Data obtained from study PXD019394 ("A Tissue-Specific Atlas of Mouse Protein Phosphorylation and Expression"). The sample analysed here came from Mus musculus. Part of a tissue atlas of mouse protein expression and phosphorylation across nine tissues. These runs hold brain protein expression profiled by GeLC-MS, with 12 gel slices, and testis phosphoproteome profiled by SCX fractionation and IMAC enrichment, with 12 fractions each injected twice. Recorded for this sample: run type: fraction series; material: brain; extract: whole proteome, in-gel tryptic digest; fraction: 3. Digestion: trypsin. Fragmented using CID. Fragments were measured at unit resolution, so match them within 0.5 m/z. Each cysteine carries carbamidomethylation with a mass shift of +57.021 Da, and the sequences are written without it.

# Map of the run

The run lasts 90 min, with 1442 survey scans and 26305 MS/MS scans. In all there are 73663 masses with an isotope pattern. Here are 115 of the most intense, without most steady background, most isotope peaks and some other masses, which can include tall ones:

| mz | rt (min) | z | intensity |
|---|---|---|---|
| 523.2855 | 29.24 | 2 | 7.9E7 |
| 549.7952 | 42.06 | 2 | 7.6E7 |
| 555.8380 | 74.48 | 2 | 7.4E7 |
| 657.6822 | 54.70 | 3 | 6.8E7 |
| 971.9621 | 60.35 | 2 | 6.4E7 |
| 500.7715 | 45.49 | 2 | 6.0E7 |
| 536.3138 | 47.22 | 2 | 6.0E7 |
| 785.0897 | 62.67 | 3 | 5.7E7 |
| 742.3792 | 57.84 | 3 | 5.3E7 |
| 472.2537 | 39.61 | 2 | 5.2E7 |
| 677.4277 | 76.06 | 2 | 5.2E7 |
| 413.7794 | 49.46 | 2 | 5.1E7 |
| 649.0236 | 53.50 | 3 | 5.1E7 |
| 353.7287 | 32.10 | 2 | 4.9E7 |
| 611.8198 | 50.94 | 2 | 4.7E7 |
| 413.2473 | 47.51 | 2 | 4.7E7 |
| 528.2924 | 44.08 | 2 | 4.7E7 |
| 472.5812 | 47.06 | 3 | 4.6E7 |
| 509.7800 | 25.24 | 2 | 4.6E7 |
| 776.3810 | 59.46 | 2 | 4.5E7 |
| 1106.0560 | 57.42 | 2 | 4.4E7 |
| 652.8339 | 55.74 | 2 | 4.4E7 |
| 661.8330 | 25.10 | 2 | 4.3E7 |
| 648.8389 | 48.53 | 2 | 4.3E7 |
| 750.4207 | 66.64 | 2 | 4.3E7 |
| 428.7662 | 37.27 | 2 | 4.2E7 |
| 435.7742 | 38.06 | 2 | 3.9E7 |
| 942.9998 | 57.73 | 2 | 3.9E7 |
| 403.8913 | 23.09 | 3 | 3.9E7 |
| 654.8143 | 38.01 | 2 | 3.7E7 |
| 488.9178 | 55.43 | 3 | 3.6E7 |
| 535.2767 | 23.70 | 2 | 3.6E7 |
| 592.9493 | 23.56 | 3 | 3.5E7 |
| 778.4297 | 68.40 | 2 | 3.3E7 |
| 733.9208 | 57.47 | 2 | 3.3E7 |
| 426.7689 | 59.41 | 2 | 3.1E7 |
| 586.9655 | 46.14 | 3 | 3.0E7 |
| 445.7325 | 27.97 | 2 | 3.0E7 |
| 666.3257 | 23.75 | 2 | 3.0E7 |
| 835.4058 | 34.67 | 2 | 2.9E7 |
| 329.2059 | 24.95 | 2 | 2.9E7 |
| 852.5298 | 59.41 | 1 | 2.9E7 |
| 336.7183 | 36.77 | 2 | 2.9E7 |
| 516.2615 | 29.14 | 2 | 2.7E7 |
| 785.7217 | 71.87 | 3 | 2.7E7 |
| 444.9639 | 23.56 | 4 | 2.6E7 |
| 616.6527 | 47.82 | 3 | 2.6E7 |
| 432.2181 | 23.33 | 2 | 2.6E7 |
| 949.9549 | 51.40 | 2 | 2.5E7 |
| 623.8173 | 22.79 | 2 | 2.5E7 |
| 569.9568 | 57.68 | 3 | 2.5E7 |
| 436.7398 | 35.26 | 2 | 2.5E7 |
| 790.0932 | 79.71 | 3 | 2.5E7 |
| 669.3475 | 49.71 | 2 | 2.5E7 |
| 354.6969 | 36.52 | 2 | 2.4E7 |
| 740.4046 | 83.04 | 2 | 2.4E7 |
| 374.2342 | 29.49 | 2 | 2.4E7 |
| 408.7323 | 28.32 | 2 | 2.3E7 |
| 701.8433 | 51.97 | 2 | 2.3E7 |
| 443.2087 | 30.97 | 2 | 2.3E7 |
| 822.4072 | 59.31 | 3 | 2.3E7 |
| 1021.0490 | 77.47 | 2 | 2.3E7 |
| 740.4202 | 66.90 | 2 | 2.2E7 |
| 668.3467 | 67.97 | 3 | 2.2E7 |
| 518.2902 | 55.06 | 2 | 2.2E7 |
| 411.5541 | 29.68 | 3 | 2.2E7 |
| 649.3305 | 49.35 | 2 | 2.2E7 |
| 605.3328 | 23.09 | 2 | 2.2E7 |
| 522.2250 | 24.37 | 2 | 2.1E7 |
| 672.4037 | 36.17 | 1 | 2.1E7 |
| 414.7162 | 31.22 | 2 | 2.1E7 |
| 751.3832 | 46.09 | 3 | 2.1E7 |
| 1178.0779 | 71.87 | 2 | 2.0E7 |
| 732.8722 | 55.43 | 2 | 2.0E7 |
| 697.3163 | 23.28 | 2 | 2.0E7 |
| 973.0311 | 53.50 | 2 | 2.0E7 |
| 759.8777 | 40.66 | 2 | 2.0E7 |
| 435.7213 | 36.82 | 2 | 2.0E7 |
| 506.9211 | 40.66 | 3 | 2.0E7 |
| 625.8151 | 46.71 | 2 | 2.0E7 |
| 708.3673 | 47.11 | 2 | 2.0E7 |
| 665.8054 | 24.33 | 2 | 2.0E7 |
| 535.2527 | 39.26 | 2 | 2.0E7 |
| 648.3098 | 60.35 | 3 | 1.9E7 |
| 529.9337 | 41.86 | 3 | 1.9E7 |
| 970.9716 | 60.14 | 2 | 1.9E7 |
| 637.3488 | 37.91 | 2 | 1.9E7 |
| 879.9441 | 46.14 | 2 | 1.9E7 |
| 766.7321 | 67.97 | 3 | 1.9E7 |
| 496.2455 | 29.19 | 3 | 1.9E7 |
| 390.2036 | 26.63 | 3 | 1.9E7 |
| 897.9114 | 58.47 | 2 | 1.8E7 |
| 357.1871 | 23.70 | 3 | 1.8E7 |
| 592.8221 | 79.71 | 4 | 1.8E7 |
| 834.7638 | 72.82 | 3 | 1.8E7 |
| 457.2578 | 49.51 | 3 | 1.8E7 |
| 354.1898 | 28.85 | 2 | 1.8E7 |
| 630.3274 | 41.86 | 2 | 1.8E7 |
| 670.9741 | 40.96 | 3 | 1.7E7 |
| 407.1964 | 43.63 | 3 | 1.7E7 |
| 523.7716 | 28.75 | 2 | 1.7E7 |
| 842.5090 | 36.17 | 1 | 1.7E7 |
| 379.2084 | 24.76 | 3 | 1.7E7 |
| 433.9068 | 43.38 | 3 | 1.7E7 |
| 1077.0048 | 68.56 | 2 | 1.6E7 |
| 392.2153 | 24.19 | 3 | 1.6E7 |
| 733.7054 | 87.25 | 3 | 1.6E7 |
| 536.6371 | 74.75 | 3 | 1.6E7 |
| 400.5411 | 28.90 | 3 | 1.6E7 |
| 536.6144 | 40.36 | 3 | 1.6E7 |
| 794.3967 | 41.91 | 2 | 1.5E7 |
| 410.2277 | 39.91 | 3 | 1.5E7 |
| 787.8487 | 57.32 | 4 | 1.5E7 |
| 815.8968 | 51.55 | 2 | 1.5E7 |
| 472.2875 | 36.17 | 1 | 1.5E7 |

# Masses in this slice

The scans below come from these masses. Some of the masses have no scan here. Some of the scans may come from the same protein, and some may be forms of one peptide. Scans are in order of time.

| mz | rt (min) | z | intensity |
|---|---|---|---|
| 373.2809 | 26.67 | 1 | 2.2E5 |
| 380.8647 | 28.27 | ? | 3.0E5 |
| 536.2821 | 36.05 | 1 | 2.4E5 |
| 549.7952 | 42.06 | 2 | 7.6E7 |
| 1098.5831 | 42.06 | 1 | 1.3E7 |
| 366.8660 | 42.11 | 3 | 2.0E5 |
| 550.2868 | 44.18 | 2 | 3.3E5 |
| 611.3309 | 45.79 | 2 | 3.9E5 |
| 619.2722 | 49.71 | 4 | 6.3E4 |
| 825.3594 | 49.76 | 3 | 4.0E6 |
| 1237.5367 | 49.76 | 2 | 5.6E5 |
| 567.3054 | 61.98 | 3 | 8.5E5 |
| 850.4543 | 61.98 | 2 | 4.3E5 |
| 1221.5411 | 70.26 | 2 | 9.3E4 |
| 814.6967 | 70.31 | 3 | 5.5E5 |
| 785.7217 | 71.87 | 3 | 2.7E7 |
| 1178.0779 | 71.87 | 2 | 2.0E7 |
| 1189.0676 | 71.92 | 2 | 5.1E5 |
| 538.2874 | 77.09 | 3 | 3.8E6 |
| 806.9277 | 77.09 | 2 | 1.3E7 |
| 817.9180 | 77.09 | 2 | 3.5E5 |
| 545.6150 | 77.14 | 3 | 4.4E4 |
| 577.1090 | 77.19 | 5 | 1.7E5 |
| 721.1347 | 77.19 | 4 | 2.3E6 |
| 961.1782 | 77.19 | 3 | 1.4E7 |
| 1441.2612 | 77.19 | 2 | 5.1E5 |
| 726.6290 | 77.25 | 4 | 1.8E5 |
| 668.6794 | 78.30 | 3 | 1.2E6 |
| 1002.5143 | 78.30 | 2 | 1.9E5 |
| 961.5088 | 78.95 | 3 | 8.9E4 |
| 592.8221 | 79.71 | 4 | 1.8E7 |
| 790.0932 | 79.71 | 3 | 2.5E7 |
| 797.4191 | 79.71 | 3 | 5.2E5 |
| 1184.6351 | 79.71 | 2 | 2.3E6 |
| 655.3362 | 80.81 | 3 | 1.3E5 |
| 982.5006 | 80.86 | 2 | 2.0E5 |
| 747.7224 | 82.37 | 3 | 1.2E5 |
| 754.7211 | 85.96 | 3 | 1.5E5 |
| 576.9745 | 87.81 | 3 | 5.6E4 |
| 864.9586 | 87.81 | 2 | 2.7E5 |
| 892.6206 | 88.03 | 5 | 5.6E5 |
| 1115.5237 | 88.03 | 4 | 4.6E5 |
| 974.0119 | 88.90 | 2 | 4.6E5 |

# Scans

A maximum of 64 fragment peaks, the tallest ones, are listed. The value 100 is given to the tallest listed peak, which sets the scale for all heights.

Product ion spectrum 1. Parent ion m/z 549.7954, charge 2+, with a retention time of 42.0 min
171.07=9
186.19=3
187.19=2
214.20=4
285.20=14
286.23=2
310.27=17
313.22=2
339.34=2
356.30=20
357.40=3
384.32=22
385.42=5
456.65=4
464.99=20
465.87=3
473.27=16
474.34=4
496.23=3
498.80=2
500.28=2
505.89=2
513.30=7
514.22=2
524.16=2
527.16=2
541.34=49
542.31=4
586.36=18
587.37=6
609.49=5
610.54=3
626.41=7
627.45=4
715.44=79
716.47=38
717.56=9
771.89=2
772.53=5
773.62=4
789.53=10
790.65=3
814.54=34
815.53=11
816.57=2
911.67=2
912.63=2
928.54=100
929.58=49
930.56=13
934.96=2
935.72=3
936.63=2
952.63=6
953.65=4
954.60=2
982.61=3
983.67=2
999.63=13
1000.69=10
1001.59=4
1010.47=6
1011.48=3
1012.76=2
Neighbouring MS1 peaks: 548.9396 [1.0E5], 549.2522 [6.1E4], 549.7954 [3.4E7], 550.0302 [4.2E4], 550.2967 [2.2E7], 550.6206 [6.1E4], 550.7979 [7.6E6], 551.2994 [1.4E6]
Rank 1: VANVELYYK [99%]
Source protein: Clathrin heavy chain 1 (Cltc, Q68FD5)
Interpreted peaks:
928.54 → y7
715.44 → y5
929.58 → y7 M+1
716.47 → y5 M+1
814.54 → y6
384.32 → b4
356.30 → a4
464.99 → y7++
586.36 → y4
310.27 → y2
473.27 → y3
285.20 → b3
999.63 → y8
815.53 → y6 M+1
789.53 → b7
1000.69 → y8 M+1
171.07 → b2
626.41 → b6
513.30 → b5
952.63 → b8
587.37 → y4 M+1
772.53 → b7-NH3
609.49 → b6-NH3
385.42 → b4 M+1
627.45 → b6 M+1
474.34 → y3 M+1
953.65 → b8 M+1
496.23 → b5-NH3
982.61 → y8-NH3
790.65 → b7 M+1
610.54 → b6-NH3 M+1
514.22 → b5 M+1
983.67 → y8-NH3 M+1

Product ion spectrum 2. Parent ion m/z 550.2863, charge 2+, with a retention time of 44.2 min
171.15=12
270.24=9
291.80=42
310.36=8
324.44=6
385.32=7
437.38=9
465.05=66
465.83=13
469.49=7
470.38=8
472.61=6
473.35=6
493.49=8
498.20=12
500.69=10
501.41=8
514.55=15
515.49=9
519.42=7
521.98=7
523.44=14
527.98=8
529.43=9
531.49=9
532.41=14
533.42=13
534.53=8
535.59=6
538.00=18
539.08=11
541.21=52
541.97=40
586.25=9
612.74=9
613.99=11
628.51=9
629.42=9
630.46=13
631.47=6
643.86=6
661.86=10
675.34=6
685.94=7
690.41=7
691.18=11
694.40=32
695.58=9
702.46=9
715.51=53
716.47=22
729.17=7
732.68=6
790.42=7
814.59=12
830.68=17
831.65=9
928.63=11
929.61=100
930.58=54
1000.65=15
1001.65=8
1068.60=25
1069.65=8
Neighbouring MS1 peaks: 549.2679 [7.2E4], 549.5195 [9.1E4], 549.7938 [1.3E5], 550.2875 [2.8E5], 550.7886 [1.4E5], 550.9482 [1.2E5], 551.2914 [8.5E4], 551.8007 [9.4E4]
Compared with scan 1, the neutral mass is about 0.98 Da heavier. The peaks in common include scan 1's b2, y2, y3, y5 and y6.
Rank 1: VAN(deam)VELYYK [99%]
Source protein: Clathrin heavy chain 1 (Cltc, Q68FD5)
Interpreted peaks:
929.61 → y7
930.58 → y7 M+1
715.51 → y5
541.21 → precursor-H2O++
716.47 → y5 M+1
1000.65 → y8
814.59 → y6
171.15 → b2
1001.65 → y8 M+1
310.36 → y2
385.32 → b4
790.42 → b7
473.35 → y3

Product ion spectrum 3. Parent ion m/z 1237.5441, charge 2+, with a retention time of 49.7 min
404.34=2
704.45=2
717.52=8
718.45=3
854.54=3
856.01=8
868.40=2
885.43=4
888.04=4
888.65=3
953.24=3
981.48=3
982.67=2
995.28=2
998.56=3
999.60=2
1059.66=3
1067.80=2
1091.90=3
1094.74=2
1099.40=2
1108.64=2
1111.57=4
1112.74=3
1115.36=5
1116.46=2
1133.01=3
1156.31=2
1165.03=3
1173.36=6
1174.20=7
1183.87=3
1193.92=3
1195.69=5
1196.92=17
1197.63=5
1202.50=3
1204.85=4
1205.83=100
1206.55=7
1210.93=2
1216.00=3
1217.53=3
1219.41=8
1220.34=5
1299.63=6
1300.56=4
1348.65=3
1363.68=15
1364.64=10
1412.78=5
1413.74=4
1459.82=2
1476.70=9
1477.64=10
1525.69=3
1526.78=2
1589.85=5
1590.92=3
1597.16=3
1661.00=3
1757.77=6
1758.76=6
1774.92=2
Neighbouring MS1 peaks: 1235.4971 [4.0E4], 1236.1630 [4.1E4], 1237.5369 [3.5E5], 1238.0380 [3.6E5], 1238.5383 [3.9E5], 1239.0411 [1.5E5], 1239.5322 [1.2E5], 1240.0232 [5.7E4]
Rank 1: YEEYDNAIITM(ox)M(ox)NHPTDAWK [90%]
Source protein: Clathrin heavy chain 1 (Cltc, Q68FD5)
Interpreted peaks:
1363.68 → y11
1364.64 → y11 M+1
1477.64 → y12 M+1
1476.70 → y12
717.52 → y6
1758.76 → b14 M+1
1757.77 → b14
1589.85 → y13
1195.69 → b10-NH3
888.04 → y15++
1111.57 → b9
885.43 → b7
998.56 → b8
981.48 → b8-NH3
718.45 → y6 M+1
1112.74 → b9 M+1
1590.92 → y13 M+1
854.54 → y7
999.60 → b8 M+1
868.40 → b7-NH3
1774.92 → y15
982.67 → b8-NH3 M+1

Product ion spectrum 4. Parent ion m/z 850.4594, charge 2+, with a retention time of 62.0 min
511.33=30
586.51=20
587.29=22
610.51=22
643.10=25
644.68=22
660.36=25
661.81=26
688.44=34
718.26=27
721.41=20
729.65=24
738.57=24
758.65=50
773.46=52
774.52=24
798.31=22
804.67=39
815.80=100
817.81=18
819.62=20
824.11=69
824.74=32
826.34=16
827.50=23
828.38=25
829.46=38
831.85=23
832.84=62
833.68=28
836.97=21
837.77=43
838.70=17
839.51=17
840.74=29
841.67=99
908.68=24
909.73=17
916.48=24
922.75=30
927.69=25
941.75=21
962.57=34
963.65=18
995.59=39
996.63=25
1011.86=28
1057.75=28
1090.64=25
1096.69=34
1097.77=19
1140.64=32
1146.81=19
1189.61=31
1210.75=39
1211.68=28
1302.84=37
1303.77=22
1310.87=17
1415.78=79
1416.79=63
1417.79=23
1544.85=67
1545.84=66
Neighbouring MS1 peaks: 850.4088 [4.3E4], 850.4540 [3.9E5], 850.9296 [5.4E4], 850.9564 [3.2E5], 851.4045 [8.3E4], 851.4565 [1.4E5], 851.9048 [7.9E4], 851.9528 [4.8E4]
Rank 1: KFDVNTSAVQVLIEH [99%]
Source protein: Clathrin heavy chain 1 (Cltc, Q68FD5)
Interpreted peaks:
841.67 → precursor-H2O++
1415.78 → b13
1544.85 → b14
1545.84 → b14 M+1
1416.79 → b13 M+1
995.59 → y9
1210.75 → y11
1302.84 → b12
962.57 → b9
688.44 → b6-NH3
1096.69 → y10
1189.61 → b11
511.33 → y4
1211.68 → y11 M+1
996.63 → y9 M+1
1090.64 → b10
738.57 → y6
908.68 → y8
1303.77 → b12 M+1
610.51 → y5
587.29 → b5-NH3
721.41 → y6-NH3
1097.77 → y10 M+1
963.65 → b9 M+1
909.73 → y8 M+1

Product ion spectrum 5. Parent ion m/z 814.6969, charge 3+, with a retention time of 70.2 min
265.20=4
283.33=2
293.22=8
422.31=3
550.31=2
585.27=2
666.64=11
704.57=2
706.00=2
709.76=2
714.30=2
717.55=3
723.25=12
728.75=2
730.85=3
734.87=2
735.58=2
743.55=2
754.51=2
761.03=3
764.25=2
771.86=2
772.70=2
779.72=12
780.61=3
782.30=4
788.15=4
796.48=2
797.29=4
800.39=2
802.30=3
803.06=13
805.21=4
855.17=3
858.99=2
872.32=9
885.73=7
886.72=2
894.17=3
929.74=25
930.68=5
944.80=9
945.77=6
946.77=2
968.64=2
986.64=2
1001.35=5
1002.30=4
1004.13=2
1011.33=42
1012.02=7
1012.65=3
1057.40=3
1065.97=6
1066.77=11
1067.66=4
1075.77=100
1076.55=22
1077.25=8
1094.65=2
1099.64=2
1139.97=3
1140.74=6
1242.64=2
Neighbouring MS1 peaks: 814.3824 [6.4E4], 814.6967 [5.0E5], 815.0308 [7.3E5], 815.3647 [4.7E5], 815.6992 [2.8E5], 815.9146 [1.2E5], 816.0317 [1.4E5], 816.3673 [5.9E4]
Rank 1: YEEYDNAIITMMNHPTDAWK [99%]
Source protein: Clathrin heavy chain 1 (Cltc, Q68FD5)
Interpreted peaks:
1075.77 → y18++
1011.33 → y17++
929.74 → y16++
779.72 → y13++
723.25 → y12++
666.64 → y11++
1066.77 → y18-H2O++
872.32 → y15++
265.20 → a2
797.29 → b6-NH3
422.31 → b3
550.31 → y9++
585.27 → b4

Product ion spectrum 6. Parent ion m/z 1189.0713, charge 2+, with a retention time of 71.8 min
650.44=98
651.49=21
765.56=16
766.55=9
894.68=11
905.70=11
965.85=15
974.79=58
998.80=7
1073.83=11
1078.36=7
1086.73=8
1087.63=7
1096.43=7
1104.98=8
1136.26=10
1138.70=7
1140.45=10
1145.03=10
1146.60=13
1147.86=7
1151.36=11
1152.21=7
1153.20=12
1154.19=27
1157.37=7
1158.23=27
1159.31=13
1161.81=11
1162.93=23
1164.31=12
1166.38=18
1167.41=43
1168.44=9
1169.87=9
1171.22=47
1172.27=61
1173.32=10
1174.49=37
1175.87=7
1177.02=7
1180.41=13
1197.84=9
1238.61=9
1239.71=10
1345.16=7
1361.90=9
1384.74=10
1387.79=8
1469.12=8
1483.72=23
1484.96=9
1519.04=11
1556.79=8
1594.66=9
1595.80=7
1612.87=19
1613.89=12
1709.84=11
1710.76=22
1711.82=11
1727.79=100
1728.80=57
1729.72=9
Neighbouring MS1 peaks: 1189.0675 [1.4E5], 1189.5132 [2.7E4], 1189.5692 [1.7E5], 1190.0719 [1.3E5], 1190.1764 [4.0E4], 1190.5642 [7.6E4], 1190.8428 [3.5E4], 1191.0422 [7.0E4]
Rank 1: SVNESLNNLFITEEDYQALR, carrying a sodium ion in place of a proton (+21.982 Da) at an undetermined site [25%]
Source protein: Clathrin heavy chain 1 (Cltc, Q68FD5), if the peptide is right
Interpreted peaks:
1727.79 → b15
650.44 → y5
1728.80 → b15 M+1
1483.72 → b13
1710.76 → b15-NH3
651.49 → y5 M+1
1612.87 → b14
765.56 → y6
1180.41 → precursor-H2O++
1613.89 → b14 M+1
894.68 → y7
1711.82 → b15-NH3 M+1
1709.84 → b15-H2O
1384.74 → y11
1140.45 → b10
1096.43 → y18++

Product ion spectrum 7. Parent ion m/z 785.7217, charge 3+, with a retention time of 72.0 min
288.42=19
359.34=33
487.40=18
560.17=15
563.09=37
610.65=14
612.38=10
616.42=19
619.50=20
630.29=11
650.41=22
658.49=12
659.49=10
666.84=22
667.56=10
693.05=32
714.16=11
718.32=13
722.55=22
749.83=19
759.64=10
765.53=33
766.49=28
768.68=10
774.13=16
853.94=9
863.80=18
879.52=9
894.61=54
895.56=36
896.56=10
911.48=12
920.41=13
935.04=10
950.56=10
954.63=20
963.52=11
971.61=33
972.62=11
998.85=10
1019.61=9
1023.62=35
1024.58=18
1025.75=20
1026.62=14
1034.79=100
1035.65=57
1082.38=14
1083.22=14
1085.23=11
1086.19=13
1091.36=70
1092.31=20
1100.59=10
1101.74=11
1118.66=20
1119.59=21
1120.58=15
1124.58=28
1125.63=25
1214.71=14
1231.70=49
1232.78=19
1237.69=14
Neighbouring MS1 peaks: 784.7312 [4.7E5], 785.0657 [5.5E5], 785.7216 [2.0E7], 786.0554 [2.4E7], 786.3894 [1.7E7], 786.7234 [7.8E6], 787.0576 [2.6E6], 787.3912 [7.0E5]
Rank 1: SVNESLNNLFITEEDYQALR [99%]
Source protein: Clathrin heavy chain 1 (Cltc, Q68FD5)
Interpreted peaks:
1034.79 → b18++
1091.36 → b19++
894.61 → y7
1231.70 → b11
563.09 → y9++
895.56 → y7 M+1
1023.62 → y8
359.34 → y3
971.61 → b9
765.53 → y6
693.05 → y11++
1124.58 → y9
650.41 → y5
722.55 → b13-H2O++
619.50 → y10++
1118.66 → b10
1025.75 → b18-H2O++
954.63 → y16-H2O++ or b9-NH3
1232.78 → b11 M+1
616.42 → b11++
288.42 → y2
749.83 → y12++
863.80 → y14++
1024.58 → y8 M+1
487.40 → y4
560.17 → b10++
1237.69 → y10
920.41 → y15++
963.52 → y16++
972.62 → b9 M+1
1085.23 → y18++
612.38 → b6-H2O
935.04 → b16++

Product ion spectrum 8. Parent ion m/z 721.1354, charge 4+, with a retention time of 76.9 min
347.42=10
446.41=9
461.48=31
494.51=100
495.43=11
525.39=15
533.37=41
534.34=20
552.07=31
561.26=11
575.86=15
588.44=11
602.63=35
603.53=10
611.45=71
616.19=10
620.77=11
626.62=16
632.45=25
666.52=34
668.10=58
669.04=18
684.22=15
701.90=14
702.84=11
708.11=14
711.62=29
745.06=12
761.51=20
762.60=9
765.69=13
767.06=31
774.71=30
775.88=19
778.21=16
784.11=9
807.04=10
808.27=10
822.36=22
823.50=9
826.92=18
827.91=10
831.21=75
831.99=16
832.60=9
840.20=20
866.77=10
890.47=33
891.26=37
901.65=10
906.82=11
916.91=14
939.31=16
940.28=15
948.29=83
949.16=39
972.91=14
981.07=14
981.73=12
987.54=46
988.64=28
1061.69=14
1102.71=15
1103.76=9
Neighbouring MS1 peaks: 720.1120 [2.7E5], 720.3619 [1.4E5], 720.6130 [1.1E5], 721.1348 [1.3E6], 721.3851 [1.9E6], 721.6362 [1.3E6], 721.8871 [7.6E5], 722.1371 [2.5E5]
Rank 1: RPLIDQVVQTALSETQDPEEVSVTVK [99%]
Source protein: Clathrin heavy chain 1 (Cltc, Q68FD5)
Interpreted peaks:
494.51 → y9++
948.29 → b17++
831.21 → y15++
611.45 → b11++
668.10 → b12++
987.54 → y9
533.37 → y5
666.52 → y12++
890.47 → y8
767.06 → b14-H2O++
552.07 → y10++
461.48 → b8++
774.71 → y14++
711.62 → b13++
988.64 → y9 M+1
632.45 → y6
761.51 → y7
826.92 → b15++
1102.71 → y10
575.86 → b10++
525.39 → b9++
916.91 → y17++
981.07 → y18++
866.77 → y16++
446.41 → y4
1103.76 → y10 M+1
762.60 → y7 M+1

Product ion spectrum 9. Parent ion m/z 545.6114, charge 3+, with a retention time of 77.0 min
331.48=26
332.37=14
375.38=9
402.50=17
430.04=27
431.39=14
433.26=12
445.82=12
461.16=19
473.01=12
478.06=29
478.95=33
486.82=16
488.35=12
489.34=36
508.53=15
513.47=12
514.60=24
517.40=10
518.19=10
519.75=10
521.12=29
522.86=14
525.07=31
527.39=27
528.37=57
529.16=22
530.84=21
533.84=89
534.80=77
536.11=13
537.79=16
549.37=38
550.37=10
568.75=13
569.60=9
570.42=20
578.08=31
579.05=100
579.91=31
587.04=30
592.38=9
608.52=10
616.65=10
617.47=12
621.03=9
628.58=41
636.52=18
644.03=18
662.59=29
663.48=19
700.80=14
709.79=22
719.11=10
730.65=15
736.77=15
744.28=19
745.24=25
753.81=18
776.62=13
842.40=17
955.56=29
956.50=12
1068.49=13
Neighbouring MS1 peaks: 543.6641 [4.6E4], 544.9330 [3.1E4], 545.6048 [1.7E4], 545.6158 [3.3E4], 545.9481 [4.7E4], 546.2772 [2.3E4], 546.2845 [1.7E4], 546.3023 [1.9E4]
Rank 1: ESYVETELIFALAK plus a sodium ion in place of a proton (+21.982 Da), site not determined [90%]
Source protein: Clathrin heavy chain 1 (Cltc, Q68FD5)
Interpreted peaks:
579.05 → y10++
628.58 → y11++
549.37 → y5
662.59 → y6
331.48 → y3
514.60 → y9++
753.81 → y13++
402.50 → y4
617.47 → b10++
550.37 → y5 M+1
608.52 → b5 or b10-H2O++

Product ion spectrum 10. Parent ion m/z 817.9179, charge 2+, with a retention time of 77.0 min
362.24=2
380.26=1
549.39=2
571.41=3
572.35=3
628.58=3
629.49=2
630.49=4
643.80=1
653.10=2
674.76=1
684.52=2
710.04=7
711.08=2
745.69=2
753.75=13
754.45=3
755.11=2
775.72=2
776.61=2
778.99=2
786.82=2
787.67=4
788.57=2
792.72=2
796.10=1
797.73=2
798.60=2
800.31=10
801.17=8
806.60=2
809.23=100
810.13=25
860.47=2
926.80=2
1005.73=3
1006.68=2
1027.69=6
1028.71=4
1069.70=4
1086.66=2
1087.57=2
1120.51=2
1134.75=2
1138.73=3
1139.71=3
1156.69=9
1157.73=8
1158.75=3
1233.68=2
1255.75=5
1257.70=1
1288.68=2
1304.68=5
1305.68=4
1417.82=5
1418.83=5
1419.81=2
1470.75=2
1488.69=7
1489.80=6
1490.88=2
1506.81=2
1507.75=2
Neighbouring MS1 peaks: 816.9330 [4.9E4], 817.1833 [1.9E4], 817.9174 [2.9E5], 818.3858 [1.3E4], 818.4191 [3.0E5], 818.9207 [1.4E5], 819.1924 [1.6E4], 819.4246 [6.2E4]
Same neutral mass as scan 9, in a different charge state and at about the same time. A modification may sit on another residue here, which would move the fragments between the two sites. Recurring here: scan 9's y5, y11++ and y13++.
Rank 1: ESYVETELIFALAK and a sodium ion in place of a proton (+21.982 Da), position not fixed by the fragments [90%]
Source protein: Clathrin heavy chain 1 (Cltc, Q68FD5)
Interpreted peaks:
809.23 → precursor-H2O++
753.75 → y13++
1156.69 → y10
1157.73 → y10 M+1
710.04 → y12++
1488.69 → b13
1489.80 → b13 M+1
1417.82 → b12
1255.75 → y11
1304.68 → b11
1305.68 → b11 M+1
628.58 → y11++
1005.73 → y9
1138.73 → y10-H2O
362.24 → b3-H2O
1233.68 → b10
1086.66 → b9
1006.68 → y9 M+1
1470.75 → b13-H2O
549.39 → y5
380.26 → b3

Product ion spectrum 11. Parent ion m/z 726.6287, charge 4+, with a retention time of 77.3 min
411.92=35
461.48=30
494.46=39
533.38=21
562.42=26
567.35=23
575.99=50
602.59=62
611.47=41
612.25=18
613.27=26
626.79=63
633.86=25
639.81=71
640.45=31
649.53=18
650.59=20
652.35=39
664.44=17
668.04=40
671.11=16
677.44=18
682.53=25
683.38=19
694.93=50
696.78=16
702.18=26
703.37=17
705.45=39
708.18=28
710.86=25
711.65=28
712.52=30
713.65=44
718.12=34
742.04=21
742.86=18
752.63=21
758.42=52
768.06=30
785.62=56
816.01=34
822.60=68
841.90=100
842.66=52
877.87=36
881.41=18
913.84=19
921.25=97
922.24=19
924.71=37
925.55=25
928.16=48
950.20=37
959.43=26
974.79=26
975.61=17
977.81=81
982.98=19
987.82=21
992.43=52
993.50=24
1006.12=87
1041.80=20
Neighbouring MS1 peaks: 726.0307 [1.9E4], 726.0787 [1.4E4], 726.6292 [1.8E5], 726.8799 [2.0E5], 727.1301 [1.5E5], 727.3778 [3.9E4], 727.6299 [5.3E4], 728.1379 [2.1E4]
Rank 1: RPLIDQVVQTALSETQDPEEVSVTVK, carrying a sodium ion in place of a proton (+21.982 Da) at an undetermined site [40%]
Source protein: Clathrin heavy chain 1 (Cltc, Q68FD5), if the peptide is right
Interpreted peaks:
841.90 → y15++
822.60 → b7
785.62 → y14++
992.43 → y18++
575.99 → b10++
928.16 → y17++
611.47 → b11++
668.04 → b12++
877.87 → y16++
411.92 → b7++
461.48 → b8++
711.65 → b13++
959.43 → b17++
533.38 → y5
742.04 → y13++
1041.80 → y19++
677.44 → y12++

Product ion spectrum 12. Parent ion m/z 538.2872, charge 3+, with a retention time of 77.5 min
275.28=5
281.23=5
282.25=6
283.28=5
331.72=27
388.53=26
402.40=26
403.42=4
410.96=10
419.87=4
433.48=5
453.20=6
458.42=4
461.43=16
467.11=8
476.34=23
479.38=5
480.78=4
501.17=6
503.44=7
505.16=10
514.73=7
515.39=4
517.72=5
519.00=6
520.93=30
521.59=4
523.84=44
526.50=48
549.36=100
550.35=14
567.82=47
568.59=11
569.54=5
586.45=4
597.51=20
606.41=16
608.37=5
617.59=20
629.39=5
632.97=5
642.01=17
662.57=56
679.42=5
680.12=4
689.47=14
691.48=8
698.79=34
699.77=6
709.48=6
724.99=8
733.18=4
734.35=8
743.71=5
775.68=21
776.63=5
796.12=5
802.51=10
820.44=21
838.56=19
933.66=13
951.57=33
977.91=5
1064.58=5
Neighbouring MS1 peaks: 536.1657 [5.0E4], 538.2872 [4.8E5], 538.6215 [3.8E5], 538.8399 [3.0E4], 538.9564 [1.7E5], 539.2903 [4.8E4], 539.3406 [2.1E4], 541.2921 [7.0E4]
Relative to scan 9, this peptide measures about 21.97 Da lighter. The peaks in common include that scan's y4, y5 and y6. Moved by the same mass, divided by the ion's charge: scan 9's b10++ to 606.41, y9++ to 503.44, y10++ to 567.82, y11++ to 617.59.
Rank 1: ESYVETELIFALAK [99%]
Source protein: Clathrin heavy chain 1 (Cltc, Q68FD5)
Interpreted peaks:
549.36 → y5
662.57 → y6
567.82 → y10++
523.84 → b9-H2O++
698.79 → b12++ or y12++
951.57 → b8
402.40 → y4
388.53 → y7++
476.34 → b8++
775.68 → y7
820.44 → b7-H2O
617.59 → y11++
597.51 → b10-H2O++
838.56 → b7
642.01 → b11++
461.43 → b4-H2O
606.41 → b10++
689.47 → b12-H2O++
550.35 → y5 M+1
410.96 → b7-H2O++
724.99 → b13-H2O++
691.48 → b6-H2O
503.44 → y9++
709.48 → b6
1064.58 → b9
275.28 → y5++
776.63 → y7 M+1
632.97 → b11-H2O++
479.38 → b4
608.37 → b5
403.42 → y4 M+1
419.87 → b7++

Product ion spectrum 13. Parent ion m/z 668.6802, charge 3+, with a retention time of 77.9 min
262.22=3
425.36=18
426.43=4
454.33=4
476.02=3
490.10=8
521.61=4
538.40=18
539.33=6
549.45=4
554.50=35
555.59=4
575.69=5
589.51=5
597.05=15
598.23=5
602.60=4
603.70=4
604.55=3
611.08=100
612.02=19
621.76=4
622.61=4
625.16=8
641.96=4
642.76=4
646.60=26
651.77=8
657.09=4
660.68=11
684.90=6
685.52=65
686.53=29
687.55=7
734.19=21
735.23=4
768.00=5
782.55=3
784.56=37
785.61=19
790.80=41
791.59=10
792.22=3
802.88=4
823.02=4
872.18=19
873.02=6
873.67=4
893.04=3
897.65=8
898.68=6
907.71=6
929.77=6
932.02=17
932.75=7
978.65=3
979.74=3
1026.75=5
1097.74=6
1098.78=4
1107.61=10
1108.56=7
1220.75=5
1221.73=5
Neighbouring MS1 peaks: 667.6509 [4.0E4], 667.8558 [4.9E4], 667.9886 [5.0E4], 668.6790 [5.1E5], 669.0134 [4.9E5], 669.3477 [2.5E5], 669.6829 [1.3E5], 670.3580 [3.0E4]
Rank 1: AAEQAHLWAELVFLYDK [99%]
Source protein: Clathrin heavy chain 1 (Cltc, Q68FD5)
Interpreted peaks:
611.08 → b11++
685.52 → y5
790.80 → b14++
784.56 → y6
554.50 → b10++
686.53 → y5 M+1
734.19 → b13++
872.18 → b15++
785.61 → y6 M+1
425.36 → y3
538.40 → y4
660.68 → b12++
1107.61 → b10
490.10 → b9++
897.65 → y7
1108.56 → b10 M+1
929.77 → b16++
539.33 → y4 M+1
1097.74 → y9
907.71 → b8
898.68 → y7 M+1
1220.75 → b11
1026.75 → y8
1221.73 → b11 M+1
426.43 → y3 M+1
549.45 → y9++
1098.78 → y9 M+1
262.22 → y2
978.65 → b9

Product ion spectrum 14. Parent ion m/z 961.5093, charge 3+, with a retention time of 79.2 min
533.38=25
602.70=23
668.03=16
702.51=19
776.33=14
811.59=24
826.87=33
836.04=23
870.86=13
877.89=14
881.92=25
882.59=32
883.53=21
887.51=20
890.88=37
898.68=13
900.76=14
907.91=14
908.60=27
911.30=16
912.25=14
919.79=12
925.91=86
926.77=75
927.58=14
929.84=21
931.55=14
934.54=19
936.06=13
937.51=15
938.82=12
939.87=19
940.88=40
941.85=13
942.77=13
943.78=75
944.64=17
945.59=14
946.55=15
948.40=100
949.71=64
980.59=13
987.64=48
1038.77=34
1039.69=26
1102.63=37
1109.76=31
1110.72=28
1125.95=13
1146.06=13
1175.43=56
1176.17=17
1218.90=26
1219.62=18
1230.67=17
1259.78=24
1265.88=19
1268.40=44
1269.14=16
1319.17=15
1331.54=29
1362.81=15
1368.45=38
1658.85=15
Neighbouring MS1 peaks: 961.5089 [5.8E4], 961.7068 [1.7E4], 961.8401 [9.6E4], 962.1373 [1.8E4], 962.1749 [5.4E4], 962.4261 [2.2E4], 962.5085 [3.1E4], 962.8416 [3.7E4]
Rank 1: RPLIDQ(deam)VVQTALSETQDPEEVSVTVK [40%]; RPLIDQVVQ(deam)TALSETQDPEEVSVTVK [35%]
The peaks do not settle the modification site.
Source protein: Clathrin heavy chain 1 (Cltc, Q68FD5), if the peptide is right
Interpreted peaks (best match):
948.40 → b17++
1175.43 → b21++
987.64 → y9
1102.63 → y10
890.88 → b16++
826.87 → b15++
533.38 → y5
1259.78 → b23-H2O++
1230.67 → y11
1319.17 → b24++

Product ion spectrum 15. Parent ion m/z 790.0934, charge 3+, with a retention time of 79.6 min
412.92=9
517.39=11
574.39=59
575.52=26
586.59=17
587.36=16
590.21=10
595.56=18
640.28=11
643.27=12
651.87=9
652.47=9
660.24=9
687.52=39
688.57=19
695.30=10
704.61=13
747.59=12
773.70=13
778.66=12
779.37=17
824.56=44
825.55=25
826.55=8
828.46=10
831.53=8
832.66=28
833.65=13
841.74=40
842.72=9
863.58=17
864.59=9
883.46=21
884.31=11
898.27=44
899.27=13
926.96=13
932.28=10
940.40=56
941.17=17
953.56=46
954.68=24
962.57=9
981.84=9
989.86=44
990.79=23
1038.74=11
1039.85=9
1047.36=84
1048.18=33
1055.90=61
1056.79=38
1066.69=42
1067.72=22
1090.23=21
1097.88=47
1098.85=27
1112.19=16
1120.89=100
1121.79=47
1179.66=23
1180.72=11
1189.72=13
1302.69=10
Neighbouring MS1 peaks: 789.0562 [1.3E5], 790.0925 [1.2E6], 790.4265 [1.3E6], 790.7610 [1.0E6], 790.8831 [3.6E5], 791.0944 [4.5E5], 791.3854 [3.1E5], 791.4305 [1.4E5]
Against scan 4, this peptide measures about 668.35 Da heavier. The peaks in common include that scan's b9 and b11. Moved by the same mass: that scan's y4 to 1179.66 (y10 here).
Rank 1: KFDVNTSAVQVLIEHIGNLDR [99%]
Source protein: Clathrin heavy chain 1 (Cltc, Q68FD5)
Interpreted peaks:
1120.89 → y20++
1047.36 → y19++
574.39 → y5
940.40 → y17++
1097.88 → b20++
953.56 → y8
898.27 → b16++
824.56 → y7
989.86 → y18++
1066.69 → y9
841.74 → b15++
687.52 → y6
832.66 → y15++ or b15-H2O++
575.52 → y5 M+1
825.55 → y7 M+1
954.68 → y8 M+1
1179.66 → y10
1067.72 → y9 M+1
688.57 → y6 M+1
595.56 → b11++
863.58 → b8
586.59 → b11-H2O++
1189.72 → b11
1180.72 → y10 M+1
640.28 → y11++
517.39 → y4
412.92 → y7++
962.57 → b9
864.59 → b8 M+1
651.87 → b12++

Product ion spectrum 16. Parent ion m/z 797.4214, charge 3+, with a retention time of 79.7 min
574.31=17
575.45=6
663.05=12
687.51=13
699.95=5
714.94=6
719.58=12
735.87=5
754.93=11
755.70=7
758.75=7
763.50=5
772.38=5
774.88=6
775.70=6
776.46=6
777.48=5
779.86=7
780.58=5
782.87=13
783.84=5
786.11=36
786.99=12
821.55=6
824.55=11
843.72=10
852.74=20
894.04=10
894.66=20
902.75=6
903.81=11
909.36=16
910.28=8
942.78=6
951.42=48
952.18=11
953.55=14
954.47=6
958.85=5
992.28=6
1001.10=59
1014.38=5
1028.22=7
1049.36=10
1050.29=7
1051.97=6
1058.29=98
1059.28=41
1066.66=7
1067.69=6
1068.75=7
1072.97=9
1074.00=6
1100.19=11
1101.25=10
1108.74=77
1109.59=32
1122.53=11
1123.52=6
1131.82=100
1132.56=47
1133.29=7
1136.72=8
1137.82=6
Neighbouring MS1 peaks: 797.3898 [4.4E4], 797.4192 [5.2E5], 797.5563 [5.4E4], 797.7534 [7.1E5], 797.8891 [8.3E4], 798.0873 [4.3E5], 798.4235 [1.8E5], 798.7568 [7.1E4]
Rank 1: none found

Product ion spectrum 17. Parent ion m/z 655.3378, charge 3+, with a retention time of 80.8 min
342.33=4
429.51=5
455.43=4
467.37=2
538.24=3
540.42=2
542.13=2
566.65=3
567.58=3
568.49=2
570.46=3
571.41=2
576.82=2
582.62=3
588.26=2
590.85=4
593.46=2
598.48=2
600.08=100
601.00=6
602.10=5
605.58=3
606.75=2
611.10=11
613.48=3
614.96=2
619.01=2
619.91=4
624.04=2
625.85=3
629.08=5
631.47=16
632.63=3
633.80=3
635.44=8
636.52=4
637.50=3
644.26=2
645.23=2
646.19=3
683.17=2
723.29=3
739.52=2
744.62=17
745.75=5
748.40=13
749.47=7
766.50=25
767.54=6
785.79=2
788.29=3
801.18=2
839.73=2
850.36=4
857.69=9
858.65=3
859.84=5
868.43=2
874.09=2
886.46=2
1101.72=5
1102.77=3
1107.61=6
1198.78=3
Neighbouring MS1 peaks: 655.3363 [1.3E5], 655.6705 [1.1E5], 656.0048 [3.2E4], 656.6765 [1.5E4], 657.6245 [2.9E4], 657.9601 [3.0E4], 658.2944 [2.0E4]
Rank 1: AFM(ox)TADLPN(deam)ELIELLEK [85%]
Source protein: Clathrin heavy chain 1 (Cltc, Q68FD5)
Interpreted peaks:
600.08 → y10++
766.50 → b7
744.62 → y6
631.47 → y5
748.40 → b7-H2O
611.10 → b11++
857.69 → y7
635.44 → b6-H2O
767.54 → b7 M+1
1107.61 → b10
745.75 → y6 M+1
1101.72 → y9
636.52 → b6-H2O M+1
858.65 → y7 M+1
632.63 → y5 M+1
1198.78 → y10
1102.77 → y9 M+1
613.48 → y5-H2O
467.37 → b4

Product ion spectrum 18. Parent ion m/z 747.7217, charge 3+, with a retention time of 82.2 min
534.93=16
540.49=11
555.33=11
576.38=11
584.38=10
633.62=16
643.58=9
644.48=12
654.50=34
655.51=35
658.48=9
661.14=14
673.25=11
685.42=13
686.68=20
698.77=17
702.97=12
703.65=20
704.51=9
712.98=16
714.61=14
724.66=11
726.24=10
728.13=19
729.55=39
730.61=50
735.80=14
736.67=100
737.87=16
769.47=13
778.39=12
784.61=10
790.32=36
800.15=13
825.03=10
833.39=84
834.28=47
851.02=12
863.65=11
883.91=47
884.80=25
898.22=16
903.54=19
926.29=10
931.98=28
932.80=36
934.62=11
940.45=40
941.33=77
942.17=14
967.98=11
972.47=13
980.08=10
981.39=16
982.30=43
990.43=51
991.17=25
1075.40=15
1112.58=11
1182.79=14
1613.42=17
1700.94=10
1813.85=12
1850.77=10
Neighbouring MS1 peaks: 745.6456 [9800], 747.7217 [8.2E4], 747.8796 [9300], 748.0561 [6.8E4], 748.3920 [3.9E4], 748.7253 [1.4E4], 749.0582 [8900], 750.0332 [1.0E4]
Rank 1: FDVNTSAVQVLIEHIGN(deam)LDR [40%]; FDVNTSAVQ(deam)VLIEHIGNLDR [10%]
The peaks do not settle the modification site.
Source protein: Clathrin heavy chain 1 (Cltc, Q68FD5), if the peptide is right
Interpreted peaks (best match):
833.39 → y15++
990.43 → y18++
883.91 → y16++
940.45 → y17++
698.77 → y19+++
644.48 → b12++

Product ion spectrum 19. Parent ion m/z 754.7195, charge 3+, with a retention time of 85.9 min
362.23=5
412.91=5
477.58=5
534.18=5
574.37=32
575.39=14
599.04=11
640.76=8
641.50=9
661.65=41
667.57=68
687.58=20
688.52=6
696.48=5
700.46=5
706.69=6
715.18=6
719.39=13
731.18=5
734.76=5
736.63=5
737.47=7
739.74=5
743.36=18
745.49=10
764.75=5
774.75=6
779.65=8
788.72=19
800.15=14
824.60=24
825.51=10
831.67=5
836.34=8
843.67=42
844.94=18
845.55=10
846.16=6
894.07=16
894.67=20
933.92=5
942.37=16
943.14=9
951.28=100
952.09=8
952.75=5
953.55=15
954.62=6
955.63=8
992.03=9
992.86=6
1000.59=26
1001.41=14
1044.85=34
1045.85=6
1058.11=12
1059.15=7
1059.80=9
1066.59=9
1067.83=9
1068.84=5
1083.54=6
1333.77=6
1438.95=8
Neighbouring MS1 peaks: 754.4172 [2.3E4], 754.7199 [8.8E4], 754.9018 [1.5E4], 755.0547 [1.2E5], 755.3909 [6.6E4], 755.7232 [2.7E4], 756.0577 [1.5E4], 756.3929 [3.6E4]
Rank 1: unassigned

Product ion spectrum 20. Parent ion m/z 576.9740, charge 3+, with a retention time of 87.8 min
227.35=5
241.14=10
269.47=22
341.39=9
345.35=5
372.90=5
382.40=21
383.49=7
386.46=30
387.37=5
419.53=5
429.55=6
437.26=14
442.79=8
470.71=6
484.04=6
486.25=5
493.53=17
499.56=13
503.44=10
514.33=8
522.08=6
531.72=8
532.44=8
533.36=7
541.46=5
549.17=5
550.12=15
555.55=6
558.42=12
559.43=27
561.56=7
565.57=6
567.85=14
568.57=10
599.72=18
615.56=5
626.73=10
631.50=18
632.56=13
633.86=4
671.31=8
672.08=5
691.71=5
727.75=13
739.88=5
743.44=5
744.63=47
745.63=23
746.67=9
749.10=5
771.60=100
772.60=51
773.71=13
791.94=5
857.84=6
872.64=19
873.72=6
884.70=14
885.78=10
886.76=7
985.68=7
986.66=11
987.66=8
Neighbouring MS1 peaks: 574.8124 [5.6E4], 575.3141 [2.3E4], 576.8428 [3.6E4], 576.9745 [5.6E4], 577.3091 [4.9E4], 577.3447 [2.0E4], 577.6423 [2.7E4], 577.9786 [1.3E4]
Compared with scan 17, this peptide measures about 235.09 Da lighter. Recurring here: scan 17's y5, y6, y7 and y10++. Moved by the same mass, divided by the ion's charge: scan 17's b10 to 872.64 (b8 here), b11++ to 493.53 (b9++ here).
Rank 1: MTADLPNELIELLEK [99%]
Source protein: Clathrin heavy chain 1 (Cltc, Q68FD5)
Interpreted peaks:
744.63 → y6
745.63 → y6 M+1
872.64 → b8
599.72 → y10++
631.50 → y5
493.53 → b9++
550.12 → b10++
727.75 → b13++
986.66 → y8
671.31 → b12++
532.44 → b5
514.33 → b5-H2O
987.66 → y8 M+1
985.68 → b9
873.72 → b8 M+1
429.55 → y7++
857.84 → y7
743.44 → b7
749.10 → y13++

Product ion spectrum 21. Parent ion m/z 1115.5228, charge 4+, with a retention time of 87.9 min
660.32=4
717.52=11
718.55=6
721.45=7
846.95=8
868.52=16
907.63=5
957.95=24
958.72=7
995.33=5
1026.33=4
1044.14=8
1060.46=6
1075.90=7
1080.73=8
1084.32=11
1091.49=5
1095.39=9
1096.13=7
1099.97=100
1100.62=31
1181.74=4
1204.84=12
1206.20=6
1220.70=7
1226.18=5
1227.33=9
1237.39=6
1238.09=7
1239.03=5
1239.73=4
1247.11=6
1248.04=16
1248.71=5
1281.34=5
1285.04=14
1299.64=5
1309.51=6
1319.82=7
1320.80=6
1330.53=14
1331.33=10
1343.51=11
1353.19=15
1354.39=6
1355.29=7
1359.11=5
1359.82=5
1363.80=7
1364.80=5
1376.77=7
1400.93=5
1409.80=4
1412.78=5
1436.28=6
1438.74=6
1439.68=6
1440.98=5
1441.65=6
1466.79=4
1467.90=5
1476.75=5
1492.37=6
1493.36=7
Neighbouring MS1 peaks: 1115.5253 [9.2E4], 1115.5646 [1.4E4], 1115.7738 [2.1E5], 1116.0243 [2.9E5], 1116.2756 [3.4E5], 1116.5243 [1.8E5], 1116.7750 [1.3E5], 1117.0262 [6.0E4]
Rank 1: AAEQAHLWAELVFLYDKYEEYDNAIITM(ox)M(ox)NHPTDAWK [98%]
Source protein: Clathrin heavy chain 1 (Cltc, Q68FD5)
Interpreted peaks:
1330.53 → y32+++
717.52 → y6
1343.51 → b22++
721.45 → b7
1319.82 → b12
1220.70 → b11
1492.37 → b25++
1320.80 → b12 M+1
718.55 → y6 M+1
1359.11 → y22++
1476.75 → y12
1091.49 → y18++
1466.79 → b13

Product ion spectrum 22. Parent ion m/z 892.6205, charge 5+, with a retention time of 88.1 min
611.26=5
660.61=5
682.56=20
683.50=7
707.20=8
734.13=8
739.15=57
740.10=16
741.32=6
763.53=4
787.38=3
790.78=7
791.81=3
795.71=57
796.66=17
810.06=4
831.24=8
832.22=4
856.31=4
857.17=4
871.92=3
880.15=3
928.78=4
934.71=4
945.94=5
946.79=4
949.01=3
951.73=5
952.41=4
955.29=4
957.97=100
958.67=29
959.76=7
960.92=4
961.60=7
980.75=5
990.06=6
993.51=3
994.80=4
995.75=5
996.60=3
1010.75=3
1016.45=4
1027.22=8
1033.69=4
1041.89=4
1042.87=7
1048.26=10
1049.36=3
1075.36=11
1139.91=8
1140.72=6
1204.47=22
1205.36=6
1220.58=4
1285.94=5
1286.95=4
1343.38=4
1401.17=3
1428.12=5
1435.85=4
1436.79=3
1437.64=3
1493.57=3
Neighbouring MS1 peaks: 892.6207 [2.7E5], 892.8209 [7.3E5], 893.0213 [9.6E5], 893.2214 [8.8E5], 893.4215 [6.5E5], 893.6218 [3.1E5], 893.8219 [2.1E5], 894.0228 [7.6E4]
Rank 1: AAEQAHLWAELVFLYDKYEEYDNAIITM(ox)M(ox)NHPTDAWK [90%]
Source protein: Clathrin heavy chain 1 (Cltc, Q68FD5)
Interpreted peaks:
795.71 → y13++
739.15 → y12++
1204.47 → b20++
682.56 → y11++
1075.36 → b18++
1139.91 → b19++
734.13 → b13++
1027.22 → y17++ or b26-H2O+++
831.24 → y14++
1435.85 → b24++
1220.58 → b11

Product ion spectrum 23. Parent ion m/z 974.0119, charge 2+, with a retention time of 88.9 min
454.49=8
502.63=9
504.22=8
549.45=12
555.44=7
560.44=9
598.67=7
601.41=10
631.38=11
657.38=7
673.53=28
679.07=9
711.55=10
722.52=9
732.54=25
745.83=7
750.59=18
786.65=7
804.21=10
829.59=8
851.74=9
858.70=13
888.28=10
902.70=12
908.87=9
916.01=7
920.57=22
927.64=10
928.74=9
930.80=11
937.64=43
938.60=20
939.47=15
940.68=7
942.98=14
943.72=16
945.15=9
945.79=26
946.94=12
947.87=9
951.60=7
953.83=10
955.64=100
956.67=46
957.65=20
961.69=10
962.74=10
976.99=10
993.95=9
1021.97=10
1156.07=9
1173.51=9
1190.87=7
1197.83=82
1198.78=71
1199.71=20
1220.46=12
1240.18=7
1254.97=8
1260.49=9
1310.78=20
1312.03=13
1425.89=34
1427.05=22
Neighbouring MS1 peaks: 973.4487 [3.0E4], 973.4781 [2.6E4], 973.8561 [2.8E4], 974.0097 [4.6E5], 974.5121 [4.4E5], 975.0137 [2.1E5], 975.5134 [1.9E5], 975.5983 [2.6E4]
Against scan 20, this peptide measures about 218.11 Da heavier. Shared peaks include scan 20's y5. Shifted by that mass: scan 20's b5 to 750.59 (b7 here), b7 to 961.69 (b9 here).
Rank 1: AFMTADLPNELIELLEK [90%]
Source protein: Clathrin heavy chain 1 (Cltc, Q68FD5)
Interpreted peaks:
1197.83 → y10
1198.78 → y10 M+1
1425.89 → y12
732.54 → b7-H2O
1427.05 → y12 M+1
1310.78 → y11
750.59 → b7
631.38 → y5
961.69 → b9
722.52 → a7
502.63 → y4
504.22 → b5-H2O
829.59 → b8-H2O

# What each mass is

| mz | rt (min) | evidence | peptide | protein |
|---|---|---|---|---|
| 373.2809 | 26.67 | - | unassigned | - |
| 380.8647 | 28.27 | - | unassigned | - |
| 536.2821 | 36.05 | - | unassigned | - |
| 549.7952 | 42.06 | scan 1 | VANVELYYK | Cltc |
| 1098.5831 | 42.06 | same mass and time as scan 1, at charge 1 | VANVELYYK | Cltc |
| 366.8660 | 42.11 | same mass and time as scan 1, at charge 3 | VANVELYYK | Cltc |
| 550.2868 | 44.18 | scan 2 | VAN(deam)VELYYK | Cltc |
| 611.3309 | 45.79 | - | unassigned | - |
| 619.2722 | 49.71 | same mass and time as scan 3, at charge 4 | YEEYDNAIITM(ox)M(ox)NHPTDAWK | Cltc |
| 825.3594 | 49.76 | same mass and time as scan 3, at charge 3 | YEEYDNAIITM(ox)M(ox)NHPTDAWK | Cltc |
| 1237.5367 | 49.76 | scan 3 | YEEYDNAIITM(ox)M(ox)NHPTDAWK | Cltc |
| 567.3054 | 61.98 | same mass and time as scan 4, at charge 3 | KFDVNTSAVQVLIEH | Cltc |
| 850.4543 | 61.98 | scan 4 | KFDVNTSAVQVLIEH | Cltc |
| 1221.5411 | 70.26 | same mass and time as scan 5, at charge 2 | YEEYDNAIITMMNHPTDAWK | Cltc |
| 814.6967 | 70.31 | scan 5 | YEEYDNAIITMMNHPTDAWK | Cltc |
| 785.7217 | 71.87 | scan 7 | SVNESLNNLFITEEDYQALR | Cltc |
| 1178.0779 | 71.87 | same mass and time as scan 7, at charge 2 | SVNESLNNLFITEEDYQALR | Cltc |
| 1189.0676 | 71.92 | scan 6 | SVNESLNNLFITEEDYQALR, carrying a sodium ion in place of a proton (+21.982 Da) at an undetermined site (only a guess) | Cltc, if the peptide is right |
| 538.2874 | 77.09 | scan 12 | ESYVETELIFALAK | Cltc |
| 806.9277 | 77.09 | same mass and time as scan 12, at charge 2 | ESYVETELIFALAK | Cltc |
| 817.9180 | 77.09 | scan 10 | ESYVETELIFALAK + a sodium ion in place of a proton (+21.982 Da) (site open) | Cltc |
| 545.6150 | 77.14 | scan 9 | ESYVETELIFALAK, carrying a sodium ion in place of a proton (+21.982 Da) at an undetermined site | Cltc |
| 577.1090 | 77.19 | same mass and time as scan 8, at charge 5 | RPLIDQVVQTALSETQDPEEVSVTVK | Cltc |
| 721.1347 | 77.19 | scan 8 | RPLIDQVVQTALSETQDPEEVSVTVK | Cltc |
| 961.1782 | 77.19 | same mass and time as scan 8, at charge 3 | RPLIDQVVQTALSETQDPEEVSVTVK | Cltc |
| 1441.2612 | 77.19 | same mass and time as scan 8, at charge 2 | RPLIDQVVQTALSETQDPEEVSVTVK | Cltc |
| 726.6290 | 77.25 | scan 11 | RPLIDQVVQTALSETQDPEEVSVTVK with a sodium ion in place of a proton (+21.982 Da); the site is not settled (only a guess) | Cltc, if the peptide is right |
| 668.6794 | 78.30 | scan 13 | AAEQAHLWAELVFLYDK | Cltc |
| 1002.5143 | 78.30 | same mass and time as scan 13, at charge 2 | AAEQAHLWAELVFLYDK | Cltc |
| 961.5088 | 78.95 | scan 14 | RPLIDQ(deam)VVQTALSETQDPEEVSVTVK (only a guess) | Cltc, if the peptide is right |
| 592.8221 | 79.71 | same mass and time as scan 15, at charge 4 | KFDVNTSAVQVLIEHIGNLDR | Cltc |
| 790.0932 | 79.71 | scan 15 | KFDVNTSAVQVLIEHIGNLDR | Cltc |
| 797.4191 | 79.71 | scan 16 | unassigned | - |
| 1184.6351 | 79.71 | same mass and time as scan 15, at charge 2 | KFDVNTSAVQVLIEHIGNLDR | Cltc |
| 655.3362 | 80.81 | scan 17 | AFM(ox)TADLPN(deam)ELIELLEK | Cltc |
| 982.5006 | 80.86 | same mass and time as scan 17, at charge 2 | AFM(ox)TADLPN(deam)ELIELLEK | Cltc |
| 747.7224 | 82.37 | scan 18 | FDVNTSAVQVLIEHIGN(deam)LDR (only a guess) | Cltc, if the peptide is right |
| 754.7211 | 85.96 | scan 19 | unassigned | - |
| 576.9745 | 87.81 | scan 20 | MTADLPNELIELLEK | Cltc |
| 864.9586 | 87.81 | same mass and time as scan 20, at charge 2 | MTADLPNELIELLEK | Cltc |
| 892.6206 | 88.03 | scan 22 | AAEQAHLWAELVFLYDKYEEYDNAIITM(ox)M(ox)NHPTDAWK | Cltc |
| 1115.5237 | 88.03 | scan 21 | AAEQAHLWAELVFLYDKYEEYDNAIITM(ox)M(ox)NHPTDAWK | Cltc |
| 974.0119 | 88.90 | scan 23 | AFMTADLPNELIELLEK | Cltc |

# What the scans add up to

- Scans 1, 2, 3, 4, 5, 7, 8, 9, 10, 12, 13, 15, 17, 20, 21, 22 and 23: 11 peptides of Clathrin heavy chain 1 (Cltc, Q68FD5). These scans cover residues 968-1010, 1074-1094, 1166-1179, 1351-1387, 1398-1406 and 1462-1481 of its 1675 residues. Scans 6, 11, 14 and 18 may belong here too.